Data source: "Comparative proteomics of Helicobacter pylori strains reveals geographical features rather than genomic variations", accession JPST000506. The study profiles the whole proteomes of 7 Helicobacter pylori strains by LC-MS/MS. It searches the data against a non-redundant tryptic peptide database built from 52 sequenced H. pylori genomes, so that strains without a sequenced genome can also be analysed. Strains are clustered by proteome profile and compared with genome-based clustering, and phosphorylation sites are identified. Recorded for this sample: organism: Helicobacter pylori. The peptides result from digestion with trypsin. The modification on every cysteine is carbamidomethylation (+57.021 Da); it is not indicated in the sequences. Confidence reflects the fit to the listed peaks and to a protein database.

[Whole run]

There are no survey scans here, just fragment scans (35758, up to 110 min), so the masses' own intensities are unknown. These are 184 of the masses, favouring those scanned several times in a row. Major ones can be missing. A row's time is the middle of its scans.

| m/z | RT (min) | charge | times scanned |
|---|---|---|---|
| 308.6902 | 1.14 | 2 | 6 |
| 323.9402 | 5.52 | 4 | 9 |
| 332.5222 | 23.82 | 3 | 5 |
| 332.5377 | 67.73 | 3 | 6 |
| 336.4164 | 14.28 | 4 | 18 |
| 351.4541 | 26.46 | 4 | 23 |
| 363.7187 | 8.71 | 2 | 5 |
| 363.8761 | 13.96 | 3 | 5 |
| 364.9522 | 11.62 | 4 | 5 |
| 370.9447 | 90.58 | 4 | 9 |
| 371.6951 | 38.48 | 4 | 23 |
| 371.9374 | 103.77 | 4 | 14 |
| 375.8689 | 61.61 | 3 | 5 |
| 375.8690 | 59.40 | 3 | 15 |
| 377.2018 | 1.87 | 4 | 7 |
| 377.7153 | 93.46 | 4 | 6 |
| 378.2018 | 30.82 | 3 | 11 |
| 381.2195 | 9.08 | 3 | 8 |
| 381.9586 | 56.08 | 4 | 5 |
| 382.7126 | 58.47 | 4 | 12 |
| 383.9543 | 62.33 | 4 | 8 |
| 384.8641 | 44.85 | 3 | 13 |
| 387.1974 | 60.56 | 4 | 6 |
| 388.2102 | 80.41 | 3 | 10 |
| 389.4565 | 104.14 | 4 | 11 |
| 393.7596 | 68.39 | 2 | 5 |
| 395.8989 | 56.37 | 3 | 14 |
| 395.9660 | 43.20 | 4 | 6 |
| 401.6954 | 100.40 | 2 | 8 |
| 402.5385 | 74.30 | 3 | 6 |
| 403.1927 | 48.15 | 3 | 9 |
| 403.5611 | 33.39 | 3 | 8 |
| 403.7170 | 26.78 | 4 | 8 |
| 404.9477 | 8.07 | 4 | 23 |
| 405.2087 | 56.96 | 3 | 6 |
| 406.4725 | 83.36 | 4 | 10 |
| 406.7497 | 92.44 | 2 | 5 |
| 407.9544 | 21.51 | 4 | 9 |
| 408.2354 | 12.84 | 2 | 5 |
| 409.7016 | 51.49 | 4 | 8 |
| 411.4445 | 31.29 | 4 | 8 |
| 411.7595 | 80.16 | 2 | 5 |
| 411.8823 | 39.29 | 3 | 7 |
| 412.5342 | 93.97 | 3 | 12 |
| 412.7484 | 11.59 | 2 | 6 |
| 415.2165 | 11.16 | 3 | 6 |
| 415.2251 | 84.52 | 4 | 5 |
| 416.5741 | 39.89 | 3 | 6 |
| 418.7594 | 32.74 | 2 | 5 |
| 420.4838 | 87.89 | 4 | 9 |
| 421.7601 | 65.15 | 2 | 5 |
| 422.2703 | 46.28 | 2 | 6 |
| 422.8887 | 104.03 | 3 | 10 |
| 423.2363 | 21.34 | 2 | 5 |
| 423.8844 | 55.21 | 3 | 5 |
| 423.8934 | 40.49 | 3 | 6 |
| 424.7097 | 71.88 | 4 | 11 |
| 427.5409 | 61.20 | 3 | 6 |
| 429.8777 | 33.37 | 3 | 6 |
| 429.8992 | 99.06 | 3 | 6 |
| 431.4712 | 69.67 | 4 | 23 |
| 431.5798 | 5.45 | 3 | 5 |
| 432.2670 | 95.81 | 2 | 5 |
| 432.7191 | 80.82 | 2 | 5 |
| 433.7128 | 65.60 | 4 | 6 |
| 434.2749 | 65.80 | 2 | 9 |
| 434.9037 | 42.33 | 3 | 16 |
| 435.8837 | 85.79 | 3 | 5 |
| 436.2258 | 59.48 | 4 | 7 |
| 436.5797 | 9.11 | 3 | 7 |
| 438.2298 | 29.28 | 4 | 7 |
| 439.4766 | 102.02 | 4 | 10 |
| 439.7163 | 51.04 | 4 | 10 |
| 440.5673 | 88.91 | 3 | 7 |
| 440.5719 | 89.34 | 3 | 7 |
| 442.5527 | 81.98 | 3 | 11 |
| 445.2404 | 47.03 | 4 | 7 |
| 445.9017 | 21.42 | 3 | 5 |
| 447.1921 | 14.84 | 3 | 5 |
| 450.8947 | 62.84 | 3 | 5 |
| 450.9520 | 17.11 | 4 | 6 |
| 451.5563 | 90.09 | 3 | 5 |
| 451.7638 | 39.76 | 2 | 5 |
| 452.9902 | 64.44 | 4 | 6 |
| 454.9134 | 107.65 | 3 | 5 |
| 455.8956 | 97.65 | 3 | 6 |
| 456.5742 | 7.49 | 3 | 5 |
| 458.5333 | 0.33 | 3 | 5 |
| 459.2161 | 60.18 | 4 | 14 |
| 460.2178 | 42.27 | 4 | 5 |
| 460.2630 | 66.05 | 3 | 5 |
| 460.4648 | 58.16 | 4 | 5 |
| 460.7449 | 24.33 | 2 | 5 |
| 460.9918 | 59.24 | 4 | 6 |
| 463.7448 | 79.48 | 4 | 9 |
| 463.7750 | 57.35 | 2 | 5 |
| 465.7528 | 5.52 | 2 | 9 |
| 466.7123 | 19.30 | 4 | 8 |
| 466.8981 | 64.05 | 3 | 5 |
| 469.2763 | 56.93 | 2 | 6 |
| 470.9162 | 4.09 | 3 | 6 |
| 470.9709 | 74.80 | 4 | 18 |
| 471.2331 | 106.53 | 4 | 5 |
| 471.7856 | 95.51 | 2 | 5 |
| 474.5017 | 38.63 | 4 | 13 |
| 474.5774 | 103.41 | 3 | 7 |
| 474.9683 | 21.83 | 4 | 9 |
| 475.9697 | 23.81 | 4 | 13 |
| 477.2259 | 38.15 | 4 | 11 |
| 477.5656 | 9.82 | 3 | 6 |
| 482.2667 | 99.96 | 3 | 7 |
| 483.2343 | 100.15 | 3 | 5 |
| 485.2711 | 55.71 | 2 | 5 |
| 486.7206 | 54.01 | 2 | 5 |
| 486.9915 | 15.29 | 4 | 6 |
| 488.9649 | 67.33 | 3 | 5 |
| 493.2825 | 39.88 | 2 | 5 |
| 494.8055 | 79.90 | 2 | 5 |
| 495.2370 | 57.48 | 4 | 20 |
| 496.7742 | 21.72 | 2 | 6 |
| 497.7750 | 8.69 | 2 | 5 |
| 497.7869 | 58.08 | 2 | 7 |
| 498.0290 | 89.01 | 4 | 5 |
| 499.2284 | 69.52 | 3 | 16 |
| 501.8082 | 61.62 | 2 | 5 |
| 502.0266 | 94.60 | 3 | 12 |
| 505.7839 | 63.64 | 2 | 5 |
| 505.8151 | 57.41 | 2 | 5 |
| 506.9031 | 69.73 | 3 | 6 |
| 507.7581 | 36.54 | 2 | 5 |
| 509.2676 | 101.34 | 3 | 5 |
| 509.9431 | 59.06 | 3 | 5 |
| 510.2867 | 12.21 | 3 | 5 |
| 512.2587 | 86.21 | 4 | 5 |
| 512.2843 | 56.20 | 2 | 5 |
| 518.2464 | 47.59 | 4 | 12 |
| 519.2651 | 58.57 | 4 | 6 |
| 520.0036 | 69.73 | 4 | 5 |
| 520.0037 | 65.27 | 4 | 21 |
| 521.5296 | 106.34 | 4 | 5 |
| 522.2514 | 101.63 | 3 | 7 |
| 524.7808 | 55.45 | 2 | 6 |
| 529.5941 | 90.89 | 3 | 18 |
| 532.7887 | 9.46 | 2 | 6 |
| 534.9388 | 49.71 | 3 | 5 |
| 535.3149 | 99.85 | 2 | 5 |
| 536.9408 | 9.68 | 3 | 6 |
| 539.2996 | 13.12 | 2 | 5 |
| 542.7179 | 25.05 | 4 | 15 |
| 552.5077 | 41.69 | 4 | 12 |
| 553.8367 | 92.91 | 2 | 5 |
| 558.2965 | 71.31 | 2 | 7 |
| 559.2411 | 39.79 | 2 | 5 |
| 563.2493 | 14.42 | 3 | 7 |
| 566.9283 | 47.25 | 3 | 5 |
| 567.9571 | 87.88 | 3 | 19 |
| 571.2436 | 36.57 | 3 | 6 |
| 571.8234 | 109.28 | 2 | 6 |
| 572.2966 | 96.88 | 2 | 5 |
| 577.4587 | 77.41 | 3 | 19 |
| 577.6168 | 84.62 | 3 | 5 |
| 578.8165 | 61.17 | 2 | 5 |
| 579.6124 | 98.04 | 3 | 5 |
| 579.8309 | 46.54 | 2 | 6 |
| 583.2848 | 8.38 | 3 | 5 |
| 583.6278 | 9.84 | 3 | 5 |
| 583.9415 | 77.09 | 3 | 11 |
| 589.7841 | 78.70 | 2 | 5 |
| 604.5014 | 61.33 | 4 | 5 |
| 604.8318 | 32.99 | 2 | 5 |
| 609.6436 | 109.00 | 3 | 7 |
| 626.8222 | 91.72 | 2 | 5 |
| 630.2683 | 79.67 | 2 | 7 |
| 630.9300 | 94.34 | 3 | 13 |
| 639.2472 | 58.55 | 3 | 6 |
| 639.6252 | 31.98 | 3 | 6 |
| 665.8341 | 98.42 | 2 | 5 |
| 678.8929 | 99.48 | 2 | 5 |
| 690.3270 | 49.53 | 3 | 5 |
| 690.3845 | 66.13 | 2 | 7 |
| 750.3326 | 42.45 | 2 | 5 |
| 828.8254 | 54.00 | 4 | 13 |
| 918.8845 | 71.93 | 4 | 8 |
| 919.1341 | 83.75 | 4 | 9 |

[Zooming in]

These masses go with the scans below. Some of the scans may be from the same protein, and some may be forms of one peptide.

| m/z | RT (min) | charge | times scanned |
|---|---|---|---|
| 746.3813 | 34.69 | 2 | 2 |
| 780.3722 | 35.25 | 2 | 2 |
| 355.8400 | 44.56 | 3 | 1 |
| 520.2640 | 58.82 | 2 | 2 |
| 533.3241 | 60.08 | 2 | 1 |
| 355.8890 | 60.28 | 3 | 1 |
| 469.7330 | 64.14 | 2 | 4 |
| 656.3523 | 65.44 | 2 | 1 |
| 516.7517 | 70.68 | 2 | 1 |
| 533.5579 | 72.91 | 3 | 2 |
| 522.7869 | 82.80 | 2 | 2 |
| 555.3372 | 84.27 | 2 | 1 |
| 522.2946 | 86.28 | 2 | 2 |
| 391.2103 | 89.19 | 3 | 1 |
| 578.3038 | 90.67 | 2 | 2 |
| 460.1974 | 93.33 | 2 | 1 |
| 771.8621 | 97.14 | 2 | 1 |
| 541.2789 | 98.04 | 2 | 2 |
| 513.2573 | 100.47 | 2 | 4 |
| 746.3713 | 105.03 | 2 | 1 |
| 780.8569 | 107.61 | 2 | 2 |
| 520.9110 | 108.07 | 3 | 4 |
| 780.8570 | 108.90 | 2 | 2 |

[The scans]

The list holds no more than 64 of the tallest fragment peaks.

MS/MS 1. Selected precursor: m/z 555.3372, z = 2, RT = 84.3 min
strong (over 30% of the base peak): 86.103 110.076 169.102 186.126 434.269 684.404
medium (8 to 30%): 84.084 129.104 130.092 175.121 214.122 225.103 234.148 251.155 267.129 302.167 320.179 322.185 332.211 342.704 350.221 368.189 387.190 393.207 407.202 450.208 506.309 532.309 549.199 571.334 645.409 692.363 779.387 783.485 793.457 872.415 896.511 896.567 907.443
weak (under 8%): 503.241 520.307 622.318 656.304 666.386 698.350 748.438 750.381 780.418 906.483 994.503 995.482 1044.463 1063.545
Fragment assignments:
m/z 234.148: y2 +SK
m/z 434.269: y4 +SL
m/z 571.334: y5 +H
m/z 684.404: y6 +I
m/z 342.704: y6++
m/z 783.485: y7 +V
m/z 896.567: y8 +L
m/z 214.122: b2 +NV
m/z 129.104: y1-H2O
m/z 666.386: y6-H2O
m/z 186.126: a2
m/z 350.221: internal VIH
m/z 110.076: immonium H
Likeliest peptide: NVLVIHSLSK (0.99)

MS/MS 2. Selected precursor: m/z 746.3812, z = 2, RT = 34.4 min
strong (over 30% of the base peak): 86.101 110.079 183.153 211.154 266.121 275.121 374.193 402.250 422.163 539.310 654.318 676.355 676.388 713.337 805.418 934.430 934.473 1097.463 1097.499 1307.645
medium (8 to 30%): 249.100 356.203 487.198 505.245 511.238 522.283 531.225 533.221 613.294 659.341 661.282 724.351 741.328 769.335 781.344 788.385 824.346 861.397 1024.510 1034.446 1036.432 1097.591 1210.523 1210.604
Fragment assignments:
m/z 402.250: y3 +QVR
m/z 539.310: y4 +H
m/z 676.355: y5 +H
m/z 805.418: y6 +E
m/z 934.473: y7 +E
m/z 1097.499: y8 +Y
m/z 1210.604: y9 +L
m/z 1307.645: y10 +P
m/z 654.318: y10++
m/z 659.341: b11++
m/z 522.283: y4-NH3
m/z 788.385: y6-NH3
Likeliest peptide: IAPLYEEHHQVR (0.60); IAPIYEEHHQVR (0.35)
Leucine and isoleucine cannot be told apart here.

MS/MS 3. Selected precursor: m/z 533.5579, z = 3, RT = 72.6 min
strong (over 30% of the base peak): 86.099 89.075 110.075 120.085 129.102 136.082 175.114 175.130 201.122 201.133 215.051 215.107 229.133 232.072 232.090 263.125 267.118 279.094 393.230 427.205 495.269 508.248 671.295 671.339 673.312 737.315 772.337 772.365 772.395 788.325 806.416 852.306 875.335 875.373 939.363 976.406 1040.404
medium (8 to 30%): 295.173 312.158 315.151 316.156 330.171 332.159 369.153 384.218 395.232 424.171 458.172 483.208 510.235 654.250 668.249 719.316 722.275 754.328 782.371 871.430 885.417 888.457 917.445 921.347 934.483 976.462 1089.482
Fragment assignments:
m/z 427.205: y3 +HDR
m/z 737.315: y5 +YM(+15.99)
m/z 369.153: y5++
m/z 939.363: y7 +SD
m/z 1040.404: y8 +T
m/z 232.072: b2 +AC
m/z 788.325: y6-CH4SO
m/z 921.347: y7-H2O
m/z 976.406: y8-CH4SO
m/z 86.099: immonium L/I
Likeliest peptide: ACVDLTSDYM(+15.99)HDR (0.90)

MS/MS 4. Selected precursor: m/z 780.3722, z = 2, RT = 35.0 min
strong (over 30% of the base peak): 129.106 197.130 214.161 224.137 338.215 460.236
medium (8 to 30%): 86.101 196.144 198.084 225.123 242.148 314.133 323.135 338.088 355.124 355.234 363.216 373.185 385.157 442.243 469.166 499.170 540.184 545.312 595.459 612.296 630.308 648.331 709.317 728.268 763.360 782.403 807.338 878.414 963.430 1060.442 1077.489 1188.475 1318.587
Fragment assignments:
m/z 460.236: y4
m/z 648.331: y6 +ST
m/z 763.360: y7 +D
m/z 963.430: y9 +EA
m/z 1077.489: y10 +N
m/z 1318.587: y12 +LQ
m/z 242.148: b2 +QI
m/z 355.234: b3 +L
m/z 630.308: y6-H2O
m/z 1060.442: y10-NH3
m/z 224.137: b2-H2O
m/z 225.123: b2-NH3
m/z 314.133: internal PSE
Likeliest peptide: QILQNEADSTPSEK (0.99)

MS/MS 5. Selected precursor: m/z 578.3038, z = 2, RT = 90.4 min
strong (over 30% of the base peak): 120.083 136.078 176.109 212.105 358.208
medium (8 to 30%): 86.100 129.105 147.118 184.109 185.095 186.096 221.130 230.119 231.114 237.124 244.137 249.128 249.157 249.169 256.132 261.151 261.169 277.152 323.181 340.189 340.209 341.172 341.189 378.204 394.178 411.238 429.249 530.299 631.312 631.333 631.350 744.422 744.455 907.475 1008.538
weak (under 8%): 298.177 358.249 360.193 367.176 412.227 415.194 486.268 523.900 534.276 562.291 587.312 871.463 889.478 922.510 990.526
Fragment assignments:
m/z 261.151: y2 +NK
m/z 358.208: y3 +P
m/z 429.249: y4 +A
m/z 530.299: y5 +T
m/z 631.333: y6 +T
m/z 744.422: y7 +L
m/z 907.475: y8 +Y
m/z 1008.538: y9 +T
m/z 249.128: b2 +FT
m/z 412.227: y4-NH3
m/z 889.478: y8-H2O
m/z 990.526: y9-H2O
m/z 231.114: b2-H2O
m/z 394.178: b3-H2O
m/z 221.130: a2
m/z 249.157: internal YL-CO
m/z 277.152: internal YL
m/z 360.193: internal TYL-H2O
m/z 378.204: internal TYL
m/z 120.083: immonium F
m/z 136.078: immonium Y
Likeliest peptide: FTYLTTAPNK (0.99)

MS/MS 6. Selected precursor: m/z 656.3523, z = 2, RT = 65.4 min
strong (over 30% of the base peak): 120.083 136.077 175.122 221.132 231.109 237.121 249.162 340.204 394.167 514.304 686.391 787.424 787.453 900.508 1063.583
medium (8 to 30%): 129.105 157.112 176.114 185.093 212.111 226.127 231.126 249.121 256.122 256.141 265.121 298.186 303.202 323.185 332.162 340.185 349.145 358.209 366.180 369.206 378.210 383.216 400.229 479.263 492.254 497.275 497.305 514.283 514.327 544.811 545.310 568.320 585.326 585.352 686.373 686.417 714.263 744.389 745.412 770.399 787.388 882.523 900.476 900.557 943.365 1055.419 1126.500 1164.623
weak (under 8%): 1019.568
Against scan 5, this peptide measures about 156.10 Da heavier. The peaks in common include that scan's b2. Moved by the same mass: that scan's y3 to 514.304 (y4 here), y4 to 585.352 (y5 here), y5 to 686.391 (y6 here), y7 to 900.508 (y8 here), y8 to 1063.583 (y9 here).
Fragment assignments:
m/z 175.122: y1 +R
m/z 514.304: y4 +PNK
m/z 585.352: y5 +A
m/z 686.391: y6 +T
m/z 787.453: y7 +T
m/z 900.508: y8 +L
m/z 1063.583: y9 +Y
m/z 1164.623: y10 +T
m/z 249.121: b2 +FT
m/z 400.229: y3-NH3
m/z 497.275: y4-NH3
m/z 568.320: y5-NH3
m/z 770.399: y7-NH3
m/z 882.523: y8-H2O
m/z 231.109: b2-H2O
m/z 394.167: b3-H2O
m/z 221.132: a2
m/z 120.083: immonium F
m/z 136.077: immonium Y
Likeliest peptide: FTYLTTAPNKR (0.99)

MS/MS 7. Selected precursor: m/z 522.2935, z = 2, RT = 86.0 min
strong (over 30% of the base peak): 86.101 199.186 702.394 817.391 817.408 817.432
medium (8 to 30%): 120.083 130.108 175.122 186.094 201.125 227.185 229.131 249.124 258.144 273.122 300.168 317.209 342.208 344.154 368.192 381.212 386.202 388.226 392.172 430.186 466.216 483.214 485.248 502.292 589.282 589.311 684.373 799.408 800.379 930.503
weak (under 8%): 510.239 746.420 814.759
Fragment assignments:
m/z 175.122: y1 +R
m/z 388.226: y4 +AAA
m/z 589.311: y6 +SN
m/z 702.394: y7 +L
m/z 817.408: y8 +D
m/z 930.503: y9 +I
m/z 342.208: b3 +IID
m/z 229.131: y2-NH3
m/z 300.168: y3-NH3
m/z 485.248: y5-NH3
m/z 684.373: y7-H2O
m/z 799.408: y8-H2O
m/z 800.379: y8-NH3
m/z 273.122: internal SNA
Likeliest peptide: IIDLSNAAAR (0.99)

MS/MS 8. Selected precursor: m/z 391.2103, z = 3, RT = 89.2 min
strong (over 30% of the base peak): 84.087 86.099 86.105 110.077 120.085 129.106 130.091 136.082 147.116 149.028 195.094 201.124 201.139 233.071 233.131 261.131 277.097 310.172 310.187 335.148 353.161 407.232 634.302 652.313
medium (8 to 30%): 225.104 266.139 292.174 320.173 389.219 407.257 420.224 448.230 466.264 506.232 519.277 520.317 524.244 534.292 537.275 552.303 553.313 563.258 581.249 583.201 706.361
Fragment assignments:
m/z 147.116: y1 +K
m/z 310.172: y2 +Y
m/z 407.232: y3 +P
m/z 520.317: y4 +L
m/z 353.161: b4
m/z 537.275: b6 +LA
m/z 652.313: b7 +D
m/z 389.219: y3-H2O
m/z 335.148: b4-H2O
m/z 448.230: b5-H2O
m/z 519.277: b6-H2O
m/z 634.302: b7-H2O
m/z 86.099: immonium L/I
Likeliest peptide: AGHSLADLPYK (0.99)

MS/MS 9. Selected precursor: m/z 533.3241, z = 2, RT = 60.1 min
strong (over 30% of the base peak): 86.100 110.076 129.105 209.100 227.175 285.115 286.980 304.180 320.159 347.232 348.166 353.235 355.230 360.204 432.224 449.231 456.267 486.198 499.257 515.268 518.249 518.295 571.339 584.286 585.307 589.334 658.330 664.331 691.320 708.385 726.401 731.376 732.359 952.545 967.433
Fragment assignments:
m/z 347.232: y3 +SLK
m/z 518.295: y5 +NG
m/z 589.334: y6 +A
m/z 726.401: y7 +H
m/z 952.545: y9 +LL
m/z 227.175: b2 +LL
m/z 708.385: y7-H2O
Likeliest peptide: LLLHANGSLK (0.99)

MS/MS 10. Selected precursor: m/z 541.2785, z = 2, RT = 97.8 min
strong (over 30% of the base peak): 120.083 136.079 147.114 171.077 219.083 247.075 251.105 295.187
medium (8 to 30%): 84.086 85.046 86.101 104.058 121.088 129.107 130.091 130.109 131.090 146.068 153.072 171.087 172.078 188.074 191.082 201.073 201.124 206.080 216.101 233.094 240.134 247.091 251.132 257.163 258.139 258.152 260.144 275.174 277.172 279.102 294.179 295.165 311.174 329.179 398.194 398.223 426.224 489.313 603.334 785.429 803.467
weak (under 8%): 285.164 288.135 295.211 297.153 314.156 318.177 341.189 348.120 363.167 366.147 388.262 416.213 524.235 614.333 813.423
Fragment assignments:
m/z 147.114: y1 +K
m/z 275.174: y2 +Q
m/z 388.262: y3 +L
m/z 489.313: y4 +T
m/z 603.334: y5 +N
m/z 803.467: y7 +SL
m/z 279.102: b2 +DY
m/z 257.163: y2-H2O
m/z 258.152: y2-NH3
m/z 348.120: b3-H2O
m/z 251.105: a2
m/z 136.079: immonium Y
Likeliest peptide: DYSLNTLQK (0.99)

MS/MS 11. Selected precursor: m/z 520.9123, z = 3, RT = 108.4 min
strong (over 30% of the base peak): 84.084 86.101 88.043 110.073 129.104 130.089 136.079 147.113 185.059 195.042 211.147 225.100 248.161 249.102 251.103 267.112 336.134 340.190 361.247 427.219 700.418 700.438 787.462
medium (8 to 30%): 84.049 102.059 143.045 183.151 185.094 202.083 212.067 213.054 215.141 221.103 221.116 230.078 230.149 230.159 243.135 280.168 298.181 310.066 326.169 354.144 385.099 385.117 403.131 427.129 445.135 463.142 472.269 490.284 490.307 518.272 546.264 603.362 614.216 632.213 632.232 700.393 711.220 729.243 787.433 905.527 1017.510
Fragment assignments:
m/z 147.113: y1 +K
m/z 248.161: y2 +T
m/z 361.247: y3 +I
m/z 490.284: y4 +E
m/z 603.362: y5 +L
m/z 700.418: y6 +P
m/z 787.462: y7 +S
m/z 230.078: b2 +DN
m/z 129.104: y1-H2O
m/z 230.149: y2-H2O
m/z 472.269: y4-H2O
m/z 518.272: y9-H2O++
m/z 212.067: b2-H2O
m/z 213.054: b2-NH3
m/z 202.083: a2
m/z 336.134: internal EHS-H2O
m/z 340.190: internal PLE
m/z 354.144: internal EHS
m/z 427.219: internal SPLE
m/z 110.073: immonium H
Likeliest peptide: DNDYEHSPLEITK (0.99)

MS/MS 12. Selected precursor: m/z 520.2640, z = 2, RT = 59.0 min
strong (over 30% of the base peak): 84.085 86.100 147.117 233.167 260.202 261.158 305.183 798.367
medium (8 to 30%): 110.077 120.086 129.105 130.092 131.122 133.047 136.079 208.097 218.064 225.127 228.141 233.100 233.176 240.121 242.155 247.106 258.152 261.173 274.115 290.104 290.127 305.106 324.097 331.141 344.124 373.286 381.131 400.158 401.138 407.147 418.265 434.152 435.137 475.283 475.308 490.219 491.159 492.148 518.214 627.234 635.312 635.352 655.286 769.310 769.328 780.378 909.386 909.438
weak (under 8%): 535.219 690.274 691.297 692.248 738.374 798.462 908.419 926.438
Fragment assignments:
m/z 305.183: y3 +SAK
m/z 418.265: y4 +L
m/z 475.283: y5 +G
m/z 635.312: y6 +C
m/z 798.367: y7 +Y
m/z 926.438: y8 +Q
m/z 242.155: b2 +IQ
m/z 780.378: y7-H2O
m/z 908.419: y8-H2O
m/z 225.127: b2-NH3
Likeliest peptide: IQYCGLSAK (0.99)

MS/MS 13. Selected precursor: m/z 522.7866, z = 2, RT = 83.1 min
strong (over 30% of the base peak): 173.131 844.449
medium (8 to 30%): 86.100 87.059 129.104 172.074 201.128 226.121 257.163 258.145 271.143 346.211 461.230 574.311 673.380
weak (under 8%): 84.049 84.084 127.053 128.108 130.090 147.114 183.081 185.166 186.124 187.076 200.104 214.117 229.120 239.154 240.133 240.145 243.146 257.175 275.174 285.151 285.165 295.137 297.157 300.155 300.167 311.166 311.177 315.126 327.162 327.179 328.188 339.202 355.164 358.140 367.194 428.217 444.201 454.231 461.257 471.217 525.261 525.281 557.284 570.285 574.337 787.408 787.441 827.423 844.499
Fragment assignments:
m/z 147.114: y1 +K
m/z 275.174: y2 +Q
m/z 346.211: y3 +A
m/z 461.230: y4 +D
m/z 574.311: y5 +L
m/z 673.380: y6 +V
m/z 787.441: y7 +N
m/z 844.449: y8 +G
m/z 258.145: b3 +SLG
m/z 129.104: y1-H2O
m/z 257.163: y2-H2O
m/z 444.201: y4-NH3
m/z 557.284: y5-NH3
m/z 328.188: y6-H2O++
m/z 827.423: y8-NH3
m/z 240.133: b3-H2O
m/z 355.164: b4-NH3
m/z 454.231: b5-NH3
m/z 173.131: a2
m/z 172.074: internal GN
m/z 186.124: internal NV-CO
m/z 200.104: internal AQ
m/z 214.117: internal NV
m/z 229.120: internal LD
m/z 300.155: internal LDA
m/z 428.217: internal LDAQ
Likeliest peptide: SLGNVLDAQK (0.99)

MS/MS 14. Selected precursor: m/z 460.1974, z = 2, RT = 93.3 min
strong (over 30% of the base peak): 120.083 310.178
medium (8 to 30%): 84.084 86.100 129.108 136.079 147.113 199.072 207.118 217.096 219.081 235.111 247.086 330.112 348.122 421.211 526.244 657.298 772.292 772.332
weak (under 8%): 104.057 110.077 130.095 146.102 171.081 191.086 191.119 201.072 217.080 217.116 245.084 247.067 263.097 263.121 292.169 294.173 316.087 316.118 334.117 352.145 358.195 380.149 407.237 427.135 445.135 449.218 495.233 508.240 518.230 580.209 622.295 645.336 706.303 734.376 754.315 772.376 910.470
Fragment assignments:
m/z 147.113: y1 +K
m/z 310.178: y2 +Y
m/z 526.244: y4 +SE
m/z 657.298: y5 +M
m/z 772.332: y6 +D
m/z 292.169: y2-H2O
m/z 421.211: y3-H2O
m/z 508.240: y4-H2O
m/z 754.315: y6-H2O
m/z 235.111: a2
m/z 191.086: internal MS-CO
m/z 201.072: internal MS-H2O
m/z 219.081: internal MS
m/z 380.149: internal SEY
m/z 120.083: immonium F
m/z 136.079: immonium Y
Likeliest peptide: FDMSEYK (0.98)

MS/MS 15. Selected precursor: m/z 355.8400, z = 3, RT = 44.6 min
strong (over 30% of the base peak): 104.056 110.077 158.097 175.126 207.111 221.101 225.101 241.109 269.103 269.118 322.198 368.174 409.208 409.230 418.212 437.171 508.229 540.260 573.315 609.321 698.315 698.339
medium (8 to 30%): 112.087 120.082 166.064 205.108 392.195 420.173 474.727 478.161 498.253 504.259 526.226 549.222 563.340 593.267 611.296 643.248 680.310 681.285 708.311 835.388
Fragment assignments:
m/z 540.260: y4
m/z 611.296: y5 +A
m/z 835.388: y7 +HS
m/z 368.174: b3 +VMH
m/z 392.195: y3-NH3
m/z 508.229: b5-H2O
m/z 112.087: immonium R-NH3
m/z 120.082: immonium F
Likeliest peptide: VMHSAMSFR (0.98)

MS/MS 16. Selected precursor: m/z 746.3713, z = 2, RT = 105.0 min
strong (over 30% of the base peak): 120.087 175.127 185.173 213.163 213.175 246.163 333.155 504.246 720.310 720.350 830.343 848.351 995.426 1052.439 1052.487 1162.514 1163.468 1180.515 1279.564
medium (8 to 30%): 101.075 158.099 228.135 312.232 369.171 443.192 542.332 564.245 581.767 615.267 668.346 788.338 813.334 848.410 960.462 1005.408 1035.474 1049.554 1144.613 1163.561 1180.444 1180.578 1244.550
Fragment assignments:
m/z 504.246: y4
m/z 720.310: y6 +SE
m/z 995.426: y8 +FQ
m/z 1180.515: y10 +QG
m/z 213.163: b2 +VL
m/z 312.232: b3 +V
m/z 615.267: y5-H2O
m/z 1162.514: y10-H2O
m/z 581.767: y10-H2O++
m/z 333.155: internal QGF
Likeliest peptide: VLVQGFQSEEEAR (0.90)

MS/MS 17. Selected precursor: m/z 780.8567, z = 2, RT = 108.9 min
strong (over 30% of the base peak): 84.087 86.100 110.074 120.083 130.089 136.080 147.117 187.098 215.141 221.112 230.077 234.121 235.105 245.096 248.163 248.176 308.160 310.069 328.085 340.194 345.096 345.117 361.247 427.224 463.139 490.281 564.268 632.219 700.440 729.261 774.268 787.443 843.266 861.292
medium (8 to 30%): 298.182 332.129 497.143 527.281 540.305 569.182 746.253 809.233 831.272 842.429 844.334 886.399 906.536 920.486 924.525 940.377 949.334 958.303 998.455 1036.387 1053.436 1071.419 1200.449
The same neutral mass as scan 11, in a different charge state. Recurring here: scan 11's b2, y2, y3, y4 and y7.
Fragment assignments:
m/z 248.163: y2 +TK
m/z 361.247: y3 +I
m/z 490.281: y4 +E
m/z 787.443: y7 +SPL
m/z 924.525: y8 +H
m/z 527.281: y9++ +E
m/z 230.077: b2 +DN
m/z 774.268: b6
m/z 861.292: b7 +S
m/z 1071.419: b9 +PL
m/z 1053.436: b9-H2O
m/z 110.074: immonium H
Likeliest peptide: DNDYEHSPLEITK (0.99)

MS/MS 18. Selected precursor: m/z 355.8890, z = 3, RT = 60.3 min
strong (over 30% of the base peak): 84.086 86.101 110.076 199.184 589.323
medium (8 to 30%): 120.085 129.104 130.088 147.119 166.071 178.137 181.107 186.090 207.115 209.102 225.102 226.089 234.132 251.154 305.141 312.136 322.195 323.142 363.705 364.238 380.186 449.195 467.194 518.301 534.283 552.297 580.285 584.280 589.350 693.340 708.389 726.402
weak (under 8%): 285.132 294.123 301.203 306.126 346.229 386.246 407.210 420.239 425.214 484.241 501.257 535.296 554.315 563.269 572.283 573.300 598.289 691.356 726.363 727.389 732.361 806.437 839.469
Same neutral mass as scan 9, at another charge and at about the same time. Shared peaks include that scan's y5, y6 and y7.
Fragment assignments:
m/z 518.301: y5
m/z 589.323: y6 +A
m/z 726.402: y7 +H
m/z 363.705: y7++
m/z 839.469: y8 +L
m/z 420.239: y8++
m/z 806.437: b8
m/z 130.088: y1-NH3
m/z 386.246: y4-H2O
m/z 501.257: y5-NH3
m/z 708.389: y7-H2O
m/z 199.184: a2
m/z 323.142: internal HAN
Likeliest peptide: LLLHANGSLK (0.95)

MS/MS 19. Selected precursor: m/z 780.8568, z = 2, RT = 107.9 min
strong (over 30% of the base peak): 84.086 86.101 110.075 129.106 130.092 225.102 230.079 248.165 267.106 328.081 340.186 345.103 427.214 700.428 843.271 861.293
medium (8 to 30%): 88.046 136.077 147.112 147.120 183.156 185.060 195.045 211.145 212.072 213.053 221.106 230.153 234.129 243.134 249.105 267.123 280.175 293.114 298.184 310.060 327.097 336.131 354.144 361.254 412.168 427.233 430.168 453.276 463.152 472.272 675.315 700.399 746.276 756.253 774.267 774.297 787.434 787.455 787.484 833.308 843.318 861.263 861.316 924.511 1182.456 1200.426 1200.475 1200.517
The same precursor as scan 17. Recurring here: scan 17's b2, b6, b7, y7 and y8.
Fragment assignments:
m/z 147.112: y1 +K
m/z 700.428: y6
m/z 787.455: y7 +S
m/z 924.511: y8 +H
m/z 230.079: b2 +DN
m/z 345.103: b3 +D
m/z 774.267: b6 +YEH
m/z 861.293: b7 +S
m/z 1200.475: b10 +PLE
m/z 472.272: y4-H2O
m/z 756.253: b6-H2O
m/z 1182.456: b10-H2O
m/z 746.276: a6
m/z 833.308: a7
m/z 340.186: internal PLE
m/z 430.168: internal YEH
m/z 136.077: immonium Y
Likeliest peptide: DNDYEHSPLEITK (0.99)

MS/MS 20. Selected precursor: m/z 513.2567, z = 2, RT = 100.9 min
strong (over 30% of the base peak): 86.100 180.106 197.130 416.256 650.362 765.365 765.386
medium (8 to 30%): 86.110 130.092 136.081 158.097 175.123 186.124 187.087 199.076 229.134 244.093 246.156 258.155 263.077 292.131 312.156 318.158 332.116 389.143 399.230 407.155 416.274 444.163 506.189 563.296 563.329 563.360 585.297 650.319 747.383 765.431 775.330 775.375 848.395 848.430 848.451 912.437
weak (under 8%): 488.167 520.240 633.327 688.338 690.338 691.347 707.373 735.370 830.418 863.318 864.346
Fragment assignments:
m/z 246.156: y2 +AR
m/z 416.256: y4 +GI
m/z 563.329: y5 +F
m/z 650.362: y6 +S
m/z 765.386: y7 +D
m/z 399.230: y4-NH3
m/z 633.327: y6-NH3
m/z 747.383: y7-H2O
m/z 848.430: y8-CH4SO
m/z 197.130: b2-CH4SO
m/z 312.156: b3-CH4SO
m/z 292.131: internal SFG
m/z 407.155: internal DSFG
Likeliest peptide: LM(+15.99)DSFGIAR (0.99)

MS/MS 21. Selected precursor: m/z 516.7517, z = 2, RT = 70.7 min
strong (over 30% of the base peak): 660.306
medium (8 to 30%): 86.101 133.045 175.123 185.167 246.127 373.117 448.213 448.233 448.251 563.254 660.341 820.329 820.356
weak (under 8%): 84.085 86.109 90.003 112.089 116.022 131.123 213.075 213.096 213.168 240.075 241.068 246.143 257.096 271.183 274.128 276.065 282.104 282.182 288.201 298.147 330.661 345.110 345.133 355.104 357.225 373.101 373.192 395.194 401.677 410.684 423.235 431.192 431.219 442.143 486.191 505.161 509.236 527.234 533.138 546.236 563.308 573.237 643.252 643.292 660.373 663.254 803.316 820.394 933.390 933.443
Fragment assignments:
m/z 288.201: y2 +LR
m/z 448.233: y3 +C
m/z 563.254: y4 +D
m/z 660.306: y5 +P
m/z 330.661: y5++
m/z 820.356: y6 +C
m/z 410.684: y6++
m/z 933.443: y7 +L
m/z 373.192: b3 +VLC
m/z 546.236: y4-NH3
m/z 643.292: y5-NH3
m/z 803.316: y6-NH3
m/z 401.677: y6-H2O++
m/z 185.167: a2
m/z 276.065: internal DC
m/z 373.117: internal CPD
m/z 112.089: immonium R-NH3
Likeliest peptide: VLCPDCLR (0.99)

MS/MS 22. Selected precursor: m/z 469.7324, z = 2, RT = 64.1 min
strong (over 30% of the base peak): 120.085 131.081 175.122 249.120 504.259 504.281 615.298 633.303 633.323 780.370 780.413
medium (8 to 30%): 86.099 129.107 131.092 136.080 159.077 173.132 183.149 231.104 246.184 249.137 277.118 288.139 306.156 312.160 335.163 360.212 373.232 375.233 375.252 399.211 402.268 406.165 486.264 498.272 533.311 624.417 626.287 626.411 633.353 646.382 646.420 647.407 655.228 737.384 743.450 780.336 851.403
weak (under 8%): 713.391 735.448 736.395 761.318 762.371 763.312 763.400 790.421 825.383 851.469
Fragment assignments:
m/z 175.122: y1 +R
m/z 375.233: y3 +SL
m/z 504.281: y4 +E
m/z 633.323: y5 +E
m/z 159.077: b2 +SA
m/z 486.264: y4-H2O
m/z 288.139: b3-H2O
m/z 131.081: a2
m/z 406.165: internal FEE
m/z 86.099: immonium L/I
Likeliest peptide: SAFEESLR (0.95)

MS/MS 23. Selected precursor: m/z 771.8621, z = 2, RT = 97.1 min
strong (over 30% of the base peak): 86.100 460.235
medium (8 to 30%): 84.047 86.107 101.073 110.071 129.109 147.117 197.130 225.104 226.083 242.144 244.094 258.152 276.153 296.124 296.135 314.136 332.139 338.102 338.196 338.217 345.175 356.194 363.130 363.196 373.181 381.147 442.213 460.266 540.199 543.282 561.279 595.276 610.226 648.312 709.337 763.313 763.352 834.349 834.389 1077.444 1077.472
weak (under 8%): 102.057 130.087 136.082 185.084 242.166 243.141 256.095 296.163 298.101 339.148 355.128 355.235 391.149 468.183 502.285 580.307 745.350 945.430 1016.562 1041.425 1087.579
Compared with scan 4, this peptide measures about 17.02 Da lighter. Recurring here: scan 4's y4, y7 and y10.
Fragment assignments:
m/z 276.153: y2 +EK
m/z 460.235: y4 +PS
m/z 561.279: y5 +T
m/z 648.312: y6 +S
m/z 763.352: y7 +D
m/z 834.389: y8 +A
m/z 1077.472: y10 +NE
m/z 580.307: b5
m/z 709.337: b6 +E
m/z 130.087: y1-NH3
m/z 345.175: y3-H2O
m/z 543.282: y5-H2O
m/z 745.350: y7-H2O
m/z 945.430: y9-H2O
m/z 197.130: a2
Likeliest peptide: (-17.03)-QILQNEADSTPSEK (0.99)

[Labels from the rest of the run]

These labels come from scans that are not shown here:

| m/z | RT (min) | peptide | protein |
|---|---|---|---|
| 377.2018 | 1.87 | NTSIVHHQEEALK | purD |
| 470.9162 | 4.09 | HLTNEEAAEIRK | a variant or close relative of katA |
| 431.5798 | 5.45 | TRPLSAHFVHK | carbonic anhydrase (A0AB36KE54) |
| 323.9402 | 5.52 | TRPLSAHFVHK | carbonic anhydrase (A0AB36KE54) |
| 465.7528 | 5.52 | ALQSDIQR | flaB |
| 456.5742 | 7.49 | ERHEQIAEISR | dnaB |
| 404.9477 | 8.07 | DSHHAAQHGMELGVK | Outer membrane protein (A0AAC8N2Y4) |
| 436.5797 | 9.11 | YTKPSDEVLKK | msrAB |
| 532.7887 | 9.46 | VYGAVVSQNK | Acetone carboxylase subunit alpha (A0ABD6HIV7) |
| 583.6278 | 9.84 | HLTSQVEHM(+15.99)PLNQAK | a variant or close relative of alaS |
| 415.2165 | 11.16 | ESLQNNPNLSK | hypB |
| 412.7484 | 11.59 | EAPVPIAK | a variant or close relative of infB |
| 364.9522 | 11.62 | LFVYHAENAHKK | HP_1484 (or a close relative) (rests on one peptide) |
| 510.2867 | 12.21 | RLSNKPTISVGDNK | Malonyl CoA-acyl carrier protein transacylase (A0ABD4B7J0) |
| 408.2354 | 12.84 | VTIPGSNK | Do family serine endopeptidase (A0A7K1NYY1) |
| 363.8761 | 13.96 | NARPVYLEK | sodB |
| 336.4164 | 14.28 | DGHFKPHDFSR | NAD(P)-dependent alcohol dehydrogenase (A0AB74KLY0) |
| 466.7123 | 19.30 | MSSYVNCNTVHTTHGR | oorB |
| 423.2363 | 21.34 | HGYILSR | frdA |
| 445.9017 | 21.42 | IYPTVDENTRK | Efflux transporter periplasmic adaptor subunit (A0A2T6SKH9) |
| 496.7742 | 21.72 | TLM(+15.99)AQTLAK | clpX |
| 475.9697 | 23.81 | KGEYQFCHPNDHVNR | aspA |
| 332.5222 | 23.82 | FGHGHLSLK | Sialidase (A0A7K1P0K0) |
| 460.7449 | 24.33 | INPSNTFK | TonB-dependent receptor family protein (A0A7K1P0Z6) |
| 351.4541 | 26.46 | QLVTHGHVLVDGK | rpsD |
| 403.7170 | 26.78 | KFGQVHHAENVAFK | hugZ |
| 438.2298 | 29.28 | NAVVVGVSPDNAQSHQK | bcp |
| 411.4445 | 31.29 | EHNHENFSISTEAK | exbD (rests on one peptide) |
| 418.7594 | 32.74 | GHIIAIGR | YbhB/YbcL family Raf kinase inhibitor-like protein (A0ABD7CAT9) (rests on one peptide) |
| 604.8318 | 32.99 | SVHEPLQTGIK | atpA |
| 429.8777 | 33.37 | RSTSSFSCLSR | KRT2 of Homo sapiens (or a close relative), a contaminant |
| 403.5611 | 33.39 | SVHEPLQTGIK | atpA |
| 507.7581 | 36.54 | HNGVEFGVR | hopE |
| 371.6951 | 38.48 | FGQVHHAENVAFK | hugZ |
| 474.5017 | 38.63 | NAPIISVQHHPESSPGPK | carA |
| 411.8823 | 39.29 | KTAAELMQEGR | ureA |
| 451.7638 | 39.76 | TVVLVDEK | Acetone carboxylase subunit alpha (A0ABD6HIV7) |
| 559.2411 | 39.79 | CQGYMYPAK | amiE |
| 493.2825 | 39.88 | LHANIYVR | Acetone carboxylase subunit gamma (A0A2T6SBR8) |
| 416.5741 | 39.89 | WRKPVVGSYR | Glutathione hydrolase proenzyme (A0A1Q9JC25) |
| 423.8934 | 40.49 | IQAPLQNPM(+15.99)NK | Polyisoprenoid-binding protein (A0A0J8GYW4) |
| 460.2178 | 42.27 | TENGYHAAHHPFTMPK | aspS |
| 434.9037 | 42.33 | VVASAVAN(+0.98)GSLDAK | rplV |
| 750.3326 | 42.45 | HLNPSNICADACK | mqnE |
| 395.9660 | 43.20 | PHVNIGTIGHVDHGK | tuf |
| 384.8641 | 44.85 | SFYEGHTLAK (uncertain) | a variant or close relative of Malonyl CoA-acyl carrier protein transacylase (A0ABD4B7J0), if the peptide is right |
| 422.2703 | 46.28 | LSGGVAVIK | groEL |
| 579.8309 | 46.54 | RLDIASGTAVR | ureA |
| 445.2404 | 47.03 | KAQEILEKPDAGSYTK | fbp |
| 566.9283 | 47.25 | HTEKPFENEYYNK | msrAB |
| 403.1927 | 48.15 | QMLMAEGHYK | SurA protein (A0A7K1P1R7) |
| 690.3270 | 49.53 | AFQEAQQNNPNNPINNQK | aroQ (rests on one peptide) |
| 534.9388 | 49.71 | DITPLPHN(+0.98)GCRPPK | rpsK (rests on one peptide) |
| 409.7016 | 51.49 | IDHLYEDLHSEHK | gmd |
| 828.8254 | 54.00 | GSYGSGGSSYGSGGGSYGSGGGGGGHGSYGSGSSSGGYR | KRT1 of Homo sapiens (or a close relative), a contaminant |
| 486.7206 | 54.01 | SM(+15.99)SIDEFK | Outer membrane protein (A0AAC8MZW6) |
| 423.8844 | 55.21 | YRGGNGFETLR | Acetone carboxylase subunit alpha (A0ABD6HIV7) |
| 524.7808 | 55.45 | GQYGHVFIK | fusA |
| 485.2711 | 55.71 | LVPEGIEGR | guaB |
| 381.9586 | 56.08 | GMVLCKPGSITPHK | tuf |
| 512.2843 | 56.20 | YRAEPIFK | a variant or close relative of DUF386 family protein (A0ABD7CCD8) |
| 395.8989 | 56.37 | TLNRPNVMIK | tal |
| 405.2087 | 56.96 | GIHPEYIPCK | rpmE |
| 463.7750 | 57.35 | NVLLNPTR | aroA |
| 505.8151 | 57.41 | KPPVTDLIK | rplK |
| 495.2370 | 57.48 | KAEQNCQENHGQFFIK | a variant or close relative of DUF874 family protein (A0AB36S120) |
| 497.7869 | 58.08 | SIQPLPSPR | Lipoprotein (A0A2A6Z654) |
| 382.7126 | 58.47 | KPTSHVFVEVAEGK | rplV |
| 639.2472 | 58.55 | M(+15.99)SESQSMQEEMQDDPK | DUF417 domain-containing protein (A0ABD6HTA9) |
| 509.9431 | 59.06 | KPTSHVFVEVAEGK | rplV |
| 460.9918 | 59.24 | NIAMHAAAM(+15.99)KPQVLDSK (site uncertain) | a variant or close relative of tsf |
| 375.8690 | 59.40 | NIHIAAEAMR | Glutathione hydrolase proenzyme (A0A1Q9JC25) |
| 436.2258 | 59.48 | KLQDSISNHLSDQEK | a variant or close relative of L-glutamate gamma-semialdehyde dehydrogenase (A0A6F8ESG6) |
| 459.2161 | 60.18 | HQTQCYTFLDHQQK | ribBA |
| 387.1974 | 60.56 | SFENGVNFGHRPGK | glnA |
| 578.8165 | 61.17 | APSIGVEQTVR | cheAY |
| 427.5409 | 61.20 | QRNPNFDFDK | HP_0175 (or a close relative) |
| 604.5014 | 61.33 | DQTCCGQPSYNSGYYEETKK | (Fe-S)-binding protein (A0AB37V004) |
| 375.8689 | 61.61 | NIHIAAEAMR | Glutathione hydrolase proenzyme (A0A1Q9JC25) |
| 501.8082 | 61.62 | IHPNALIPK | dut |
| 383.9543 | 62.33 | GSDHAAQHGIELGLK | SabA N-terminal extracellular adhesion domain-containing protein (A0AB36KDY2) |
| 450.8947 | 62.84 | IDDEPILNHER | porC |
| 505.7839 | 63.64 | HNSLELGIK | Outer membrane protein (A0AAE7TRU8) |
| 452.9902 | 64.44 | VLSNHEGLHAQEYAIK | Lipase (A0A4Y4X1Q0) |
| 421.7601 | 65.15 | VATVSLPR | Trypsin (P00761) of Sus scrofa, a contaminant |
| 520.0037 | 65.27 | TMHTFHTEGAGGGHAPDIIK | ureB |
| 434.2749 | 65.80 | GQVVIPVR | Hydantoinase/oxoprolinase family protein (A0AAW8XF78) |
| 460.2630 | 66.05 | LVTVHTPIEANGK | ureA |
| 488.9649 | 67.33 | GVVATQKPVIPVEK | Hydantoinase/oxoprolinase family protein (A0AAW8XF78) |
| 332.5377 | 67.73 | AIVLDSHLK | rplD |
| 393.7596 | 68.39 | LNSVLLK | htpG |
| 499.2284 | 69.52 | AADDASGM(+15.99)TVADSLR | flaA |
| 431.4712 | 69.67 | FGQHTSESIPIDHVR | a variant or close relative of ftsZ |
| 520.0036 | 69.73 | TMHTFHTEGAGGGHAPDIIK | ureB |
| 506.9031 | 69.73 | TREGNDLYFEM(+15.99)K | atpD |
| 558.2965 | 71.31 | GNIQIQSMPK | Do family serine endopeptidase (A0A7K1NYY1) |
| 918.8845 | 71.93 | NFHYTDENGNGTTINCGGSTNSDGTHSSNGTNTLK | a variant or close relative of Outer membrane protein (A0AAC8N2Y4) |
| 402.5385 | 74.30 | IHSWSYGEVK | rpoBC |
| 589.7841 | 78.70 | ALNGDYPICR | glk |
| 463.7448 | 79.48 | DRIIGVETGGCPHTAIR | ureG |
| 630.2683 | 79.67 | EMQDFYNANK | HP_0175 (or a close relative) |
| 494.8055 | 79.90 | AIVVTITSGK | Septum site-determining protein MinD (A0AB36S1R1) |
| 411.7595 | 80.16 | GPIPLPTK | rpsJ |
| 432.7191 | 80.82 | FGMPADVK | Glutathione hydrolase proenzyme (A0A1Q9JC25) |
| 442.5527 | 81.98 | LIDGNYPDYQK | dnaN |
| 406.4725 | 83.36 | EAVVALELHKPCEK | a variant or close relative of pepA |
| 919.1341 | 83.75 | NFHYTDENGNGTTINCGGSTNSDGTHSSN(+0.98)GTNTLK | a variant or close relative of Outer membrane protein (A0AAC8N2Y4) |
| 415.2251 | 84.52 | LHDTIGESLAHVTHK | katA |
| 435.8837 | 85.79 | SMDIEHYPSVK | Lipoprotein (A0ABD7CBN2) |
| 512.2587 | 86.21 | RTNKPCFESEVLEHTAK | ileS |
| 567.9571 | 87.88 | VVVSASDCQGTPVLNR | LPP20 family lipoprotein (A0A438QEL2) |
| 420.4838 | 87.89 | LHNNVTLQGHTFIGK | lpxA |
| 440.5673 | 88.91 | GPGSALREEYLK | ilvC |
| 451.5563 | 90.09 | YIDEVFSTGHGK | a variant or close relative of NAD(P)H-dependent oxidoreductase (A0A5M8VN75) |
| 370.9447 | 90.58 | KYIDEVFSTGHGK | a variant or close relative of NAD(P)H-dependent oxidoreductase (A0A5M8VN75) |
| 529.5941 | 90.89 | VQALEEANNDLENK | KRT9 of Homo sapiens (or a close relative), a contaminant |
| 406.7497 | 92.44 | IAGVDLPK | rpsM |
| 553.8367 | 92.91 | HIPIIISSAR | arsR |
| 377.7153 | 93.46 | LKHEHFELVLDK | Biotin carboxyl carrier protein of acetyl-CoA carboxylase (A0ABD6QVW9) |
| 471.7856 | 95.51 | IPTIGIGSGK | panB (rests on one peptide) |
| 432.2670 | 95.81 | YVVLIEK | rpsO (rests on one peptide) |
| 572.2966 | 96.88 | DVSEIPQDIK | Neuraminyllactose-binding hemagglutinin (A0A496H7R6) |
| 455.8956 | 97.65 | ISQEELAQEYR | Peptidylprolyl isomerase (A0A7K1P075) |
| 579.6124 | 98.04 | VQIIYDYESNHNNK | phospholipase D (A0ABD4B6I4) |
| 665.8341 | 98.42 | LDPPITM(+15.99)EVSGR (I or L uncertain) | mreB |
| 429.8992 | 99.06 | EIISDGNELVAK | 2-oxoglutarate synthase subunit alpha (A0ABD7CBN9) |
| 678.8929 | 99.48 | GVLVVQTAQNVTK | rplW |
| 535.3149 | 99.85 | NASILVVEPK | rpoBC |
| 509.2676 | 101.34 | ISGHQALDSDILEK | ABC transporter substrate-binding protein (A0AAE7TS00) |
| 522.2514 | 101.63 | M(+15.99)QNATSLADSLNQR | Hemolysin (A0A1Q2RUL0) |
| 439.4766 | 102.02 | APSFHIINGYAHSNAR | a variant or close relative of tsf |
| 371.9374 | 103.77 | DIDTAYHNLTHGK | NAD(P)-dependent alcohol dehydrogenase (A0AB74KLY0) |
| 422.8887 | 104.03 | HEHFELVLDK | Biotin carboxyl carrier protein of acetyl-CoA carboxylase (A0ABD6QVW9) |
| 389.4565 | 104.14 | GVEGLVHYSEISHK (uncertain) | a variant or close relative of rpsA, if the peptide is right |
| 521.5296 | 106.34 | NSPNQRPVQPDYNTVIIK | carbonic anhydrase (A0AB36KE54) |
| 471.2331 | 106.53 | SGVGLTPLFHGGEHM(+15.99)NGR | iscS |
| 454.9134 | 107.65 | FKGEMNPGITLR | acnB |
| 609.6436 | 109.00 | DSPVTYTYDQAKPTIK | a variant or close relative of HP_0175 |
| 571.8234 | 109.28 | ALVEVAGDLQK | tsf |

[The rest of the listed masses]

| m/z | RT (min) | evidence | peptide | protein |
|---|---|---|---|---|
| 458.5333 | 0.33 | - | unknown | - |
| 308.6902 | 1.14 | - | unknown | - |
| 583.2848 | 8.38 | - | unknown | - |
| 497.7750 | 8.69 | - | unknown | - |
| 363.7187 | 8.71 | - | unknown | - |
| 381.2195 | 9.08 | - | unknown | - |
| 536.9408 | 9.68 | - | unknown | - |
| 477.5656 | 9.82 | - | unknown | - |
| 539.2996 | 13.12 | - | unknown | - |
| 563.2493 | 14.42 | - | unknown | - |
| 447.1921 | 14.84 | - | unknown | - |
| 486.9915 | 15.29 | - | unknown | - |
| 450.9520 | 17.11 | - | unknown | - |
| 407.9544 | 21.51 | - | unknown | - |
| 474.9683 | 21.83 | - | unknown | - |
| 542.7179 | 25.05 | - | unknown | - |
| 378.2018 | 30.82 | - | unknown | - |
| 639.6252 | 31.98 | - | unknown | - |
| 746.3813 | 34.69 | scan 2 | IAPLYEEHHQVR (I or L uncertain) | Chaperone protein ClpB (A0A7K1NZS0) |
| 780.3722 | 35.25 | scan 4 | QILQNEADSTPSEK | HP_0135 |
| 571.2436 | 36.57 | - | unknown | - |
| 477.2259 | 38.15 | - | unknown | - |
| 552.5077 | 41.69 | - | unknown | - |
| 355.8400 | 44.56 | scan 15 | VMHSAMSFR | Protein hydE (A0AAE7ASX4) |
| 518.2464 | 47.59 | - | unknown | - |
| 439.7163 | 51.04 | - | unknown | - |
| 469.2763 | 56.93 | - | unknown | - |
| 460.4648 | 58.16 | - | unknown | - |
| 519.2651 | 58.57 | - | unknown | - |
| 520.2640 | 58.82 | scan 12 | IQYCGLSAK | Chaperone protein ClpB (A0A7K1NZS0) |
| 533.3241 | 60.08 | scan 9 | LLLHANGSLK | Protein hydE (A0AAE7ASX4) |
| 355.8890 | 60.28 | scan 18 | LLLHANGSLK | Protein hydE (A0AAE7ASX4) |
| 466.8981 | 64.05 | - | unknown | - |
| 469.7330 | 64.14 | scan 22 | SAFEESLR | Succinyldiaminopimelate transaminase (A0ABD7CBV6) |
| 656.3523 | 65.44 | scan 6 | FTYLTTAPNKR | Disulfide bond formation protein DsbB (A0ABD6QYF3) |
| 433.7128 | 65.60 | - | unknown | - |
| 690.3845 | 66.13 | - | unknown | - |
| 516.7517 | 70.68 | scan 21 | VLCPDCLR | metG |
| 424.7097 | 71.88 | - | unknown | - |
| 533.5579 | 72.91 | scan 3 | ACVDLTSDYM(+15.99)HDR | Chaperone protein ClpB (A0A7K1NZS0) |
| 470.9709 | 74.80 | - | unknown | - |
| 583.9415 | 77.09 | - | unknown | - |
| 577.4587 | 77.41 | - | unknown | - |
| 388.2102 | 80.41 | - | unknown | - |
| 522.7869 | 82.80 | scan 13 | SLGNVLDAQK | metG |
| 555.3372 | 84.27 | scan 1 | NVLVIHSLSK | Succinyldiaminopimelate transaminase (A0ABD7CBV6) |
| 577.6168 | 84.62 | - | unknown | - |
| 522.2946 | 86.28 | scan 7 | IIDLSNAAAR | rlpA |
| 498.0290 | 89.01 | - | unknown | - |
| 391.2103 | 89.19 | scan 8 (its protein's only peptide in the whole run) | AGHSLADLPYK | rocE (rests on one peptide) |
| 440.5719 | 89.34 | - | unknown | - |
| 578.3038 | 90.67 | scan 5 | FTYLTTAPNK | Disulfide bond formation protein DsbB (A0ABD6QYF3) |
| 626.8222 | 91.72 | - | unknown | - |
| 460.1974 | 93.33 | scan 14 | FDMSEYK | Chaperone protein ClpB (A0A7K1NZS0) |
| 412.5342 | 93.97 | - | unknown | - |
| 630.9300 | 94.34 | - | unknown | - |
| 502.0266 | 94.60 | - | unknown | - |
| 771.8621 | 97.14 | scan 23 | (-17.03)-QILQNEADSTPSEK | HP_0135 |
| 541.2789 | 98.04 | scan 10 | DYSLNTLQK | a variant or close relative of Disulfide bond formation protein DsbB (A0ABD6QYF3) |
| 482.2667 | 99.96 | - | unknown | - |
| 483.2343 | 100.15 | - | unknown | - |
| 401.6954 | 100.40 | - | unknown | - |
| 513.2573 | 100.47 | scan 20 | LM(+15.99)DSFGIAR | Chaperone protein ClpB (A0A7K1NZS0) |
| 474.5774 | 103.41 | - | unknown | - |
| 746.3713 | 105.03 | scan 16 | VLVQGFQSEEEAR | rlpA |
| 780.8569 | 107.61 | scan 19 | DNDYEHSPLEITK | a variant or close relative of Disulfide bond formation protein DsbB (A0ABD6QYF3) |
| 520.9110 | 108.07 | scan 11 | DNDYEHSPLEITK | a variant or close relative of Disulfide bond formation protein DsbB (A0ABD6QYF3) |
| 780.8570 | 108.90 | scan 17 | DNDYEHSPLEITK | a variant or close relative of Disulfide bond formation protein DsbB (A0ABD6QYF3) |

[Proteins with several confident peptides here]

- Scans 1 and 22: 2 peptides of Succinyldiaminopimelate transaminase (HGK51_03070, A0ABD7CBV6). These scans cover residues 57-64 and 221-230 of its 375 residues.
- Scans 2, 3, 12, 14 and 20: 5 peptides of Chaperone protein ClpB (F7218_03375, A0A7K1NZS0). These scans cover residues 120-128, 349-360, 368-380, 462-470 and 505-511 of its 739 residues.
- Scans 5, 6, 10, 11, 17 and 19: 4 peptides of Disulfide bond formation protein DsbB (B0X56_01905, A0ABD6QYF3) or of its close relatives.
- Scans 7 and 16: 2 peptides of Endolytic peptidoglycan transglycosylase RlpA (rlpA, O26091). These scans cover residues 182-191 and 288-300 of its 315 residues.
- Scans 9, 15 and 18: 2 peptides of Protein hydE (HK440_04405, A0AAE7ASX4). These scans cover residues 314-323 and 432-440 of its 512 residues.
- Scans 13 and 21: 2 peptides of Methionine--tRNA ligase (metG, P56127). These scans cover residues 145-152 and 305-314 of its 650 residues.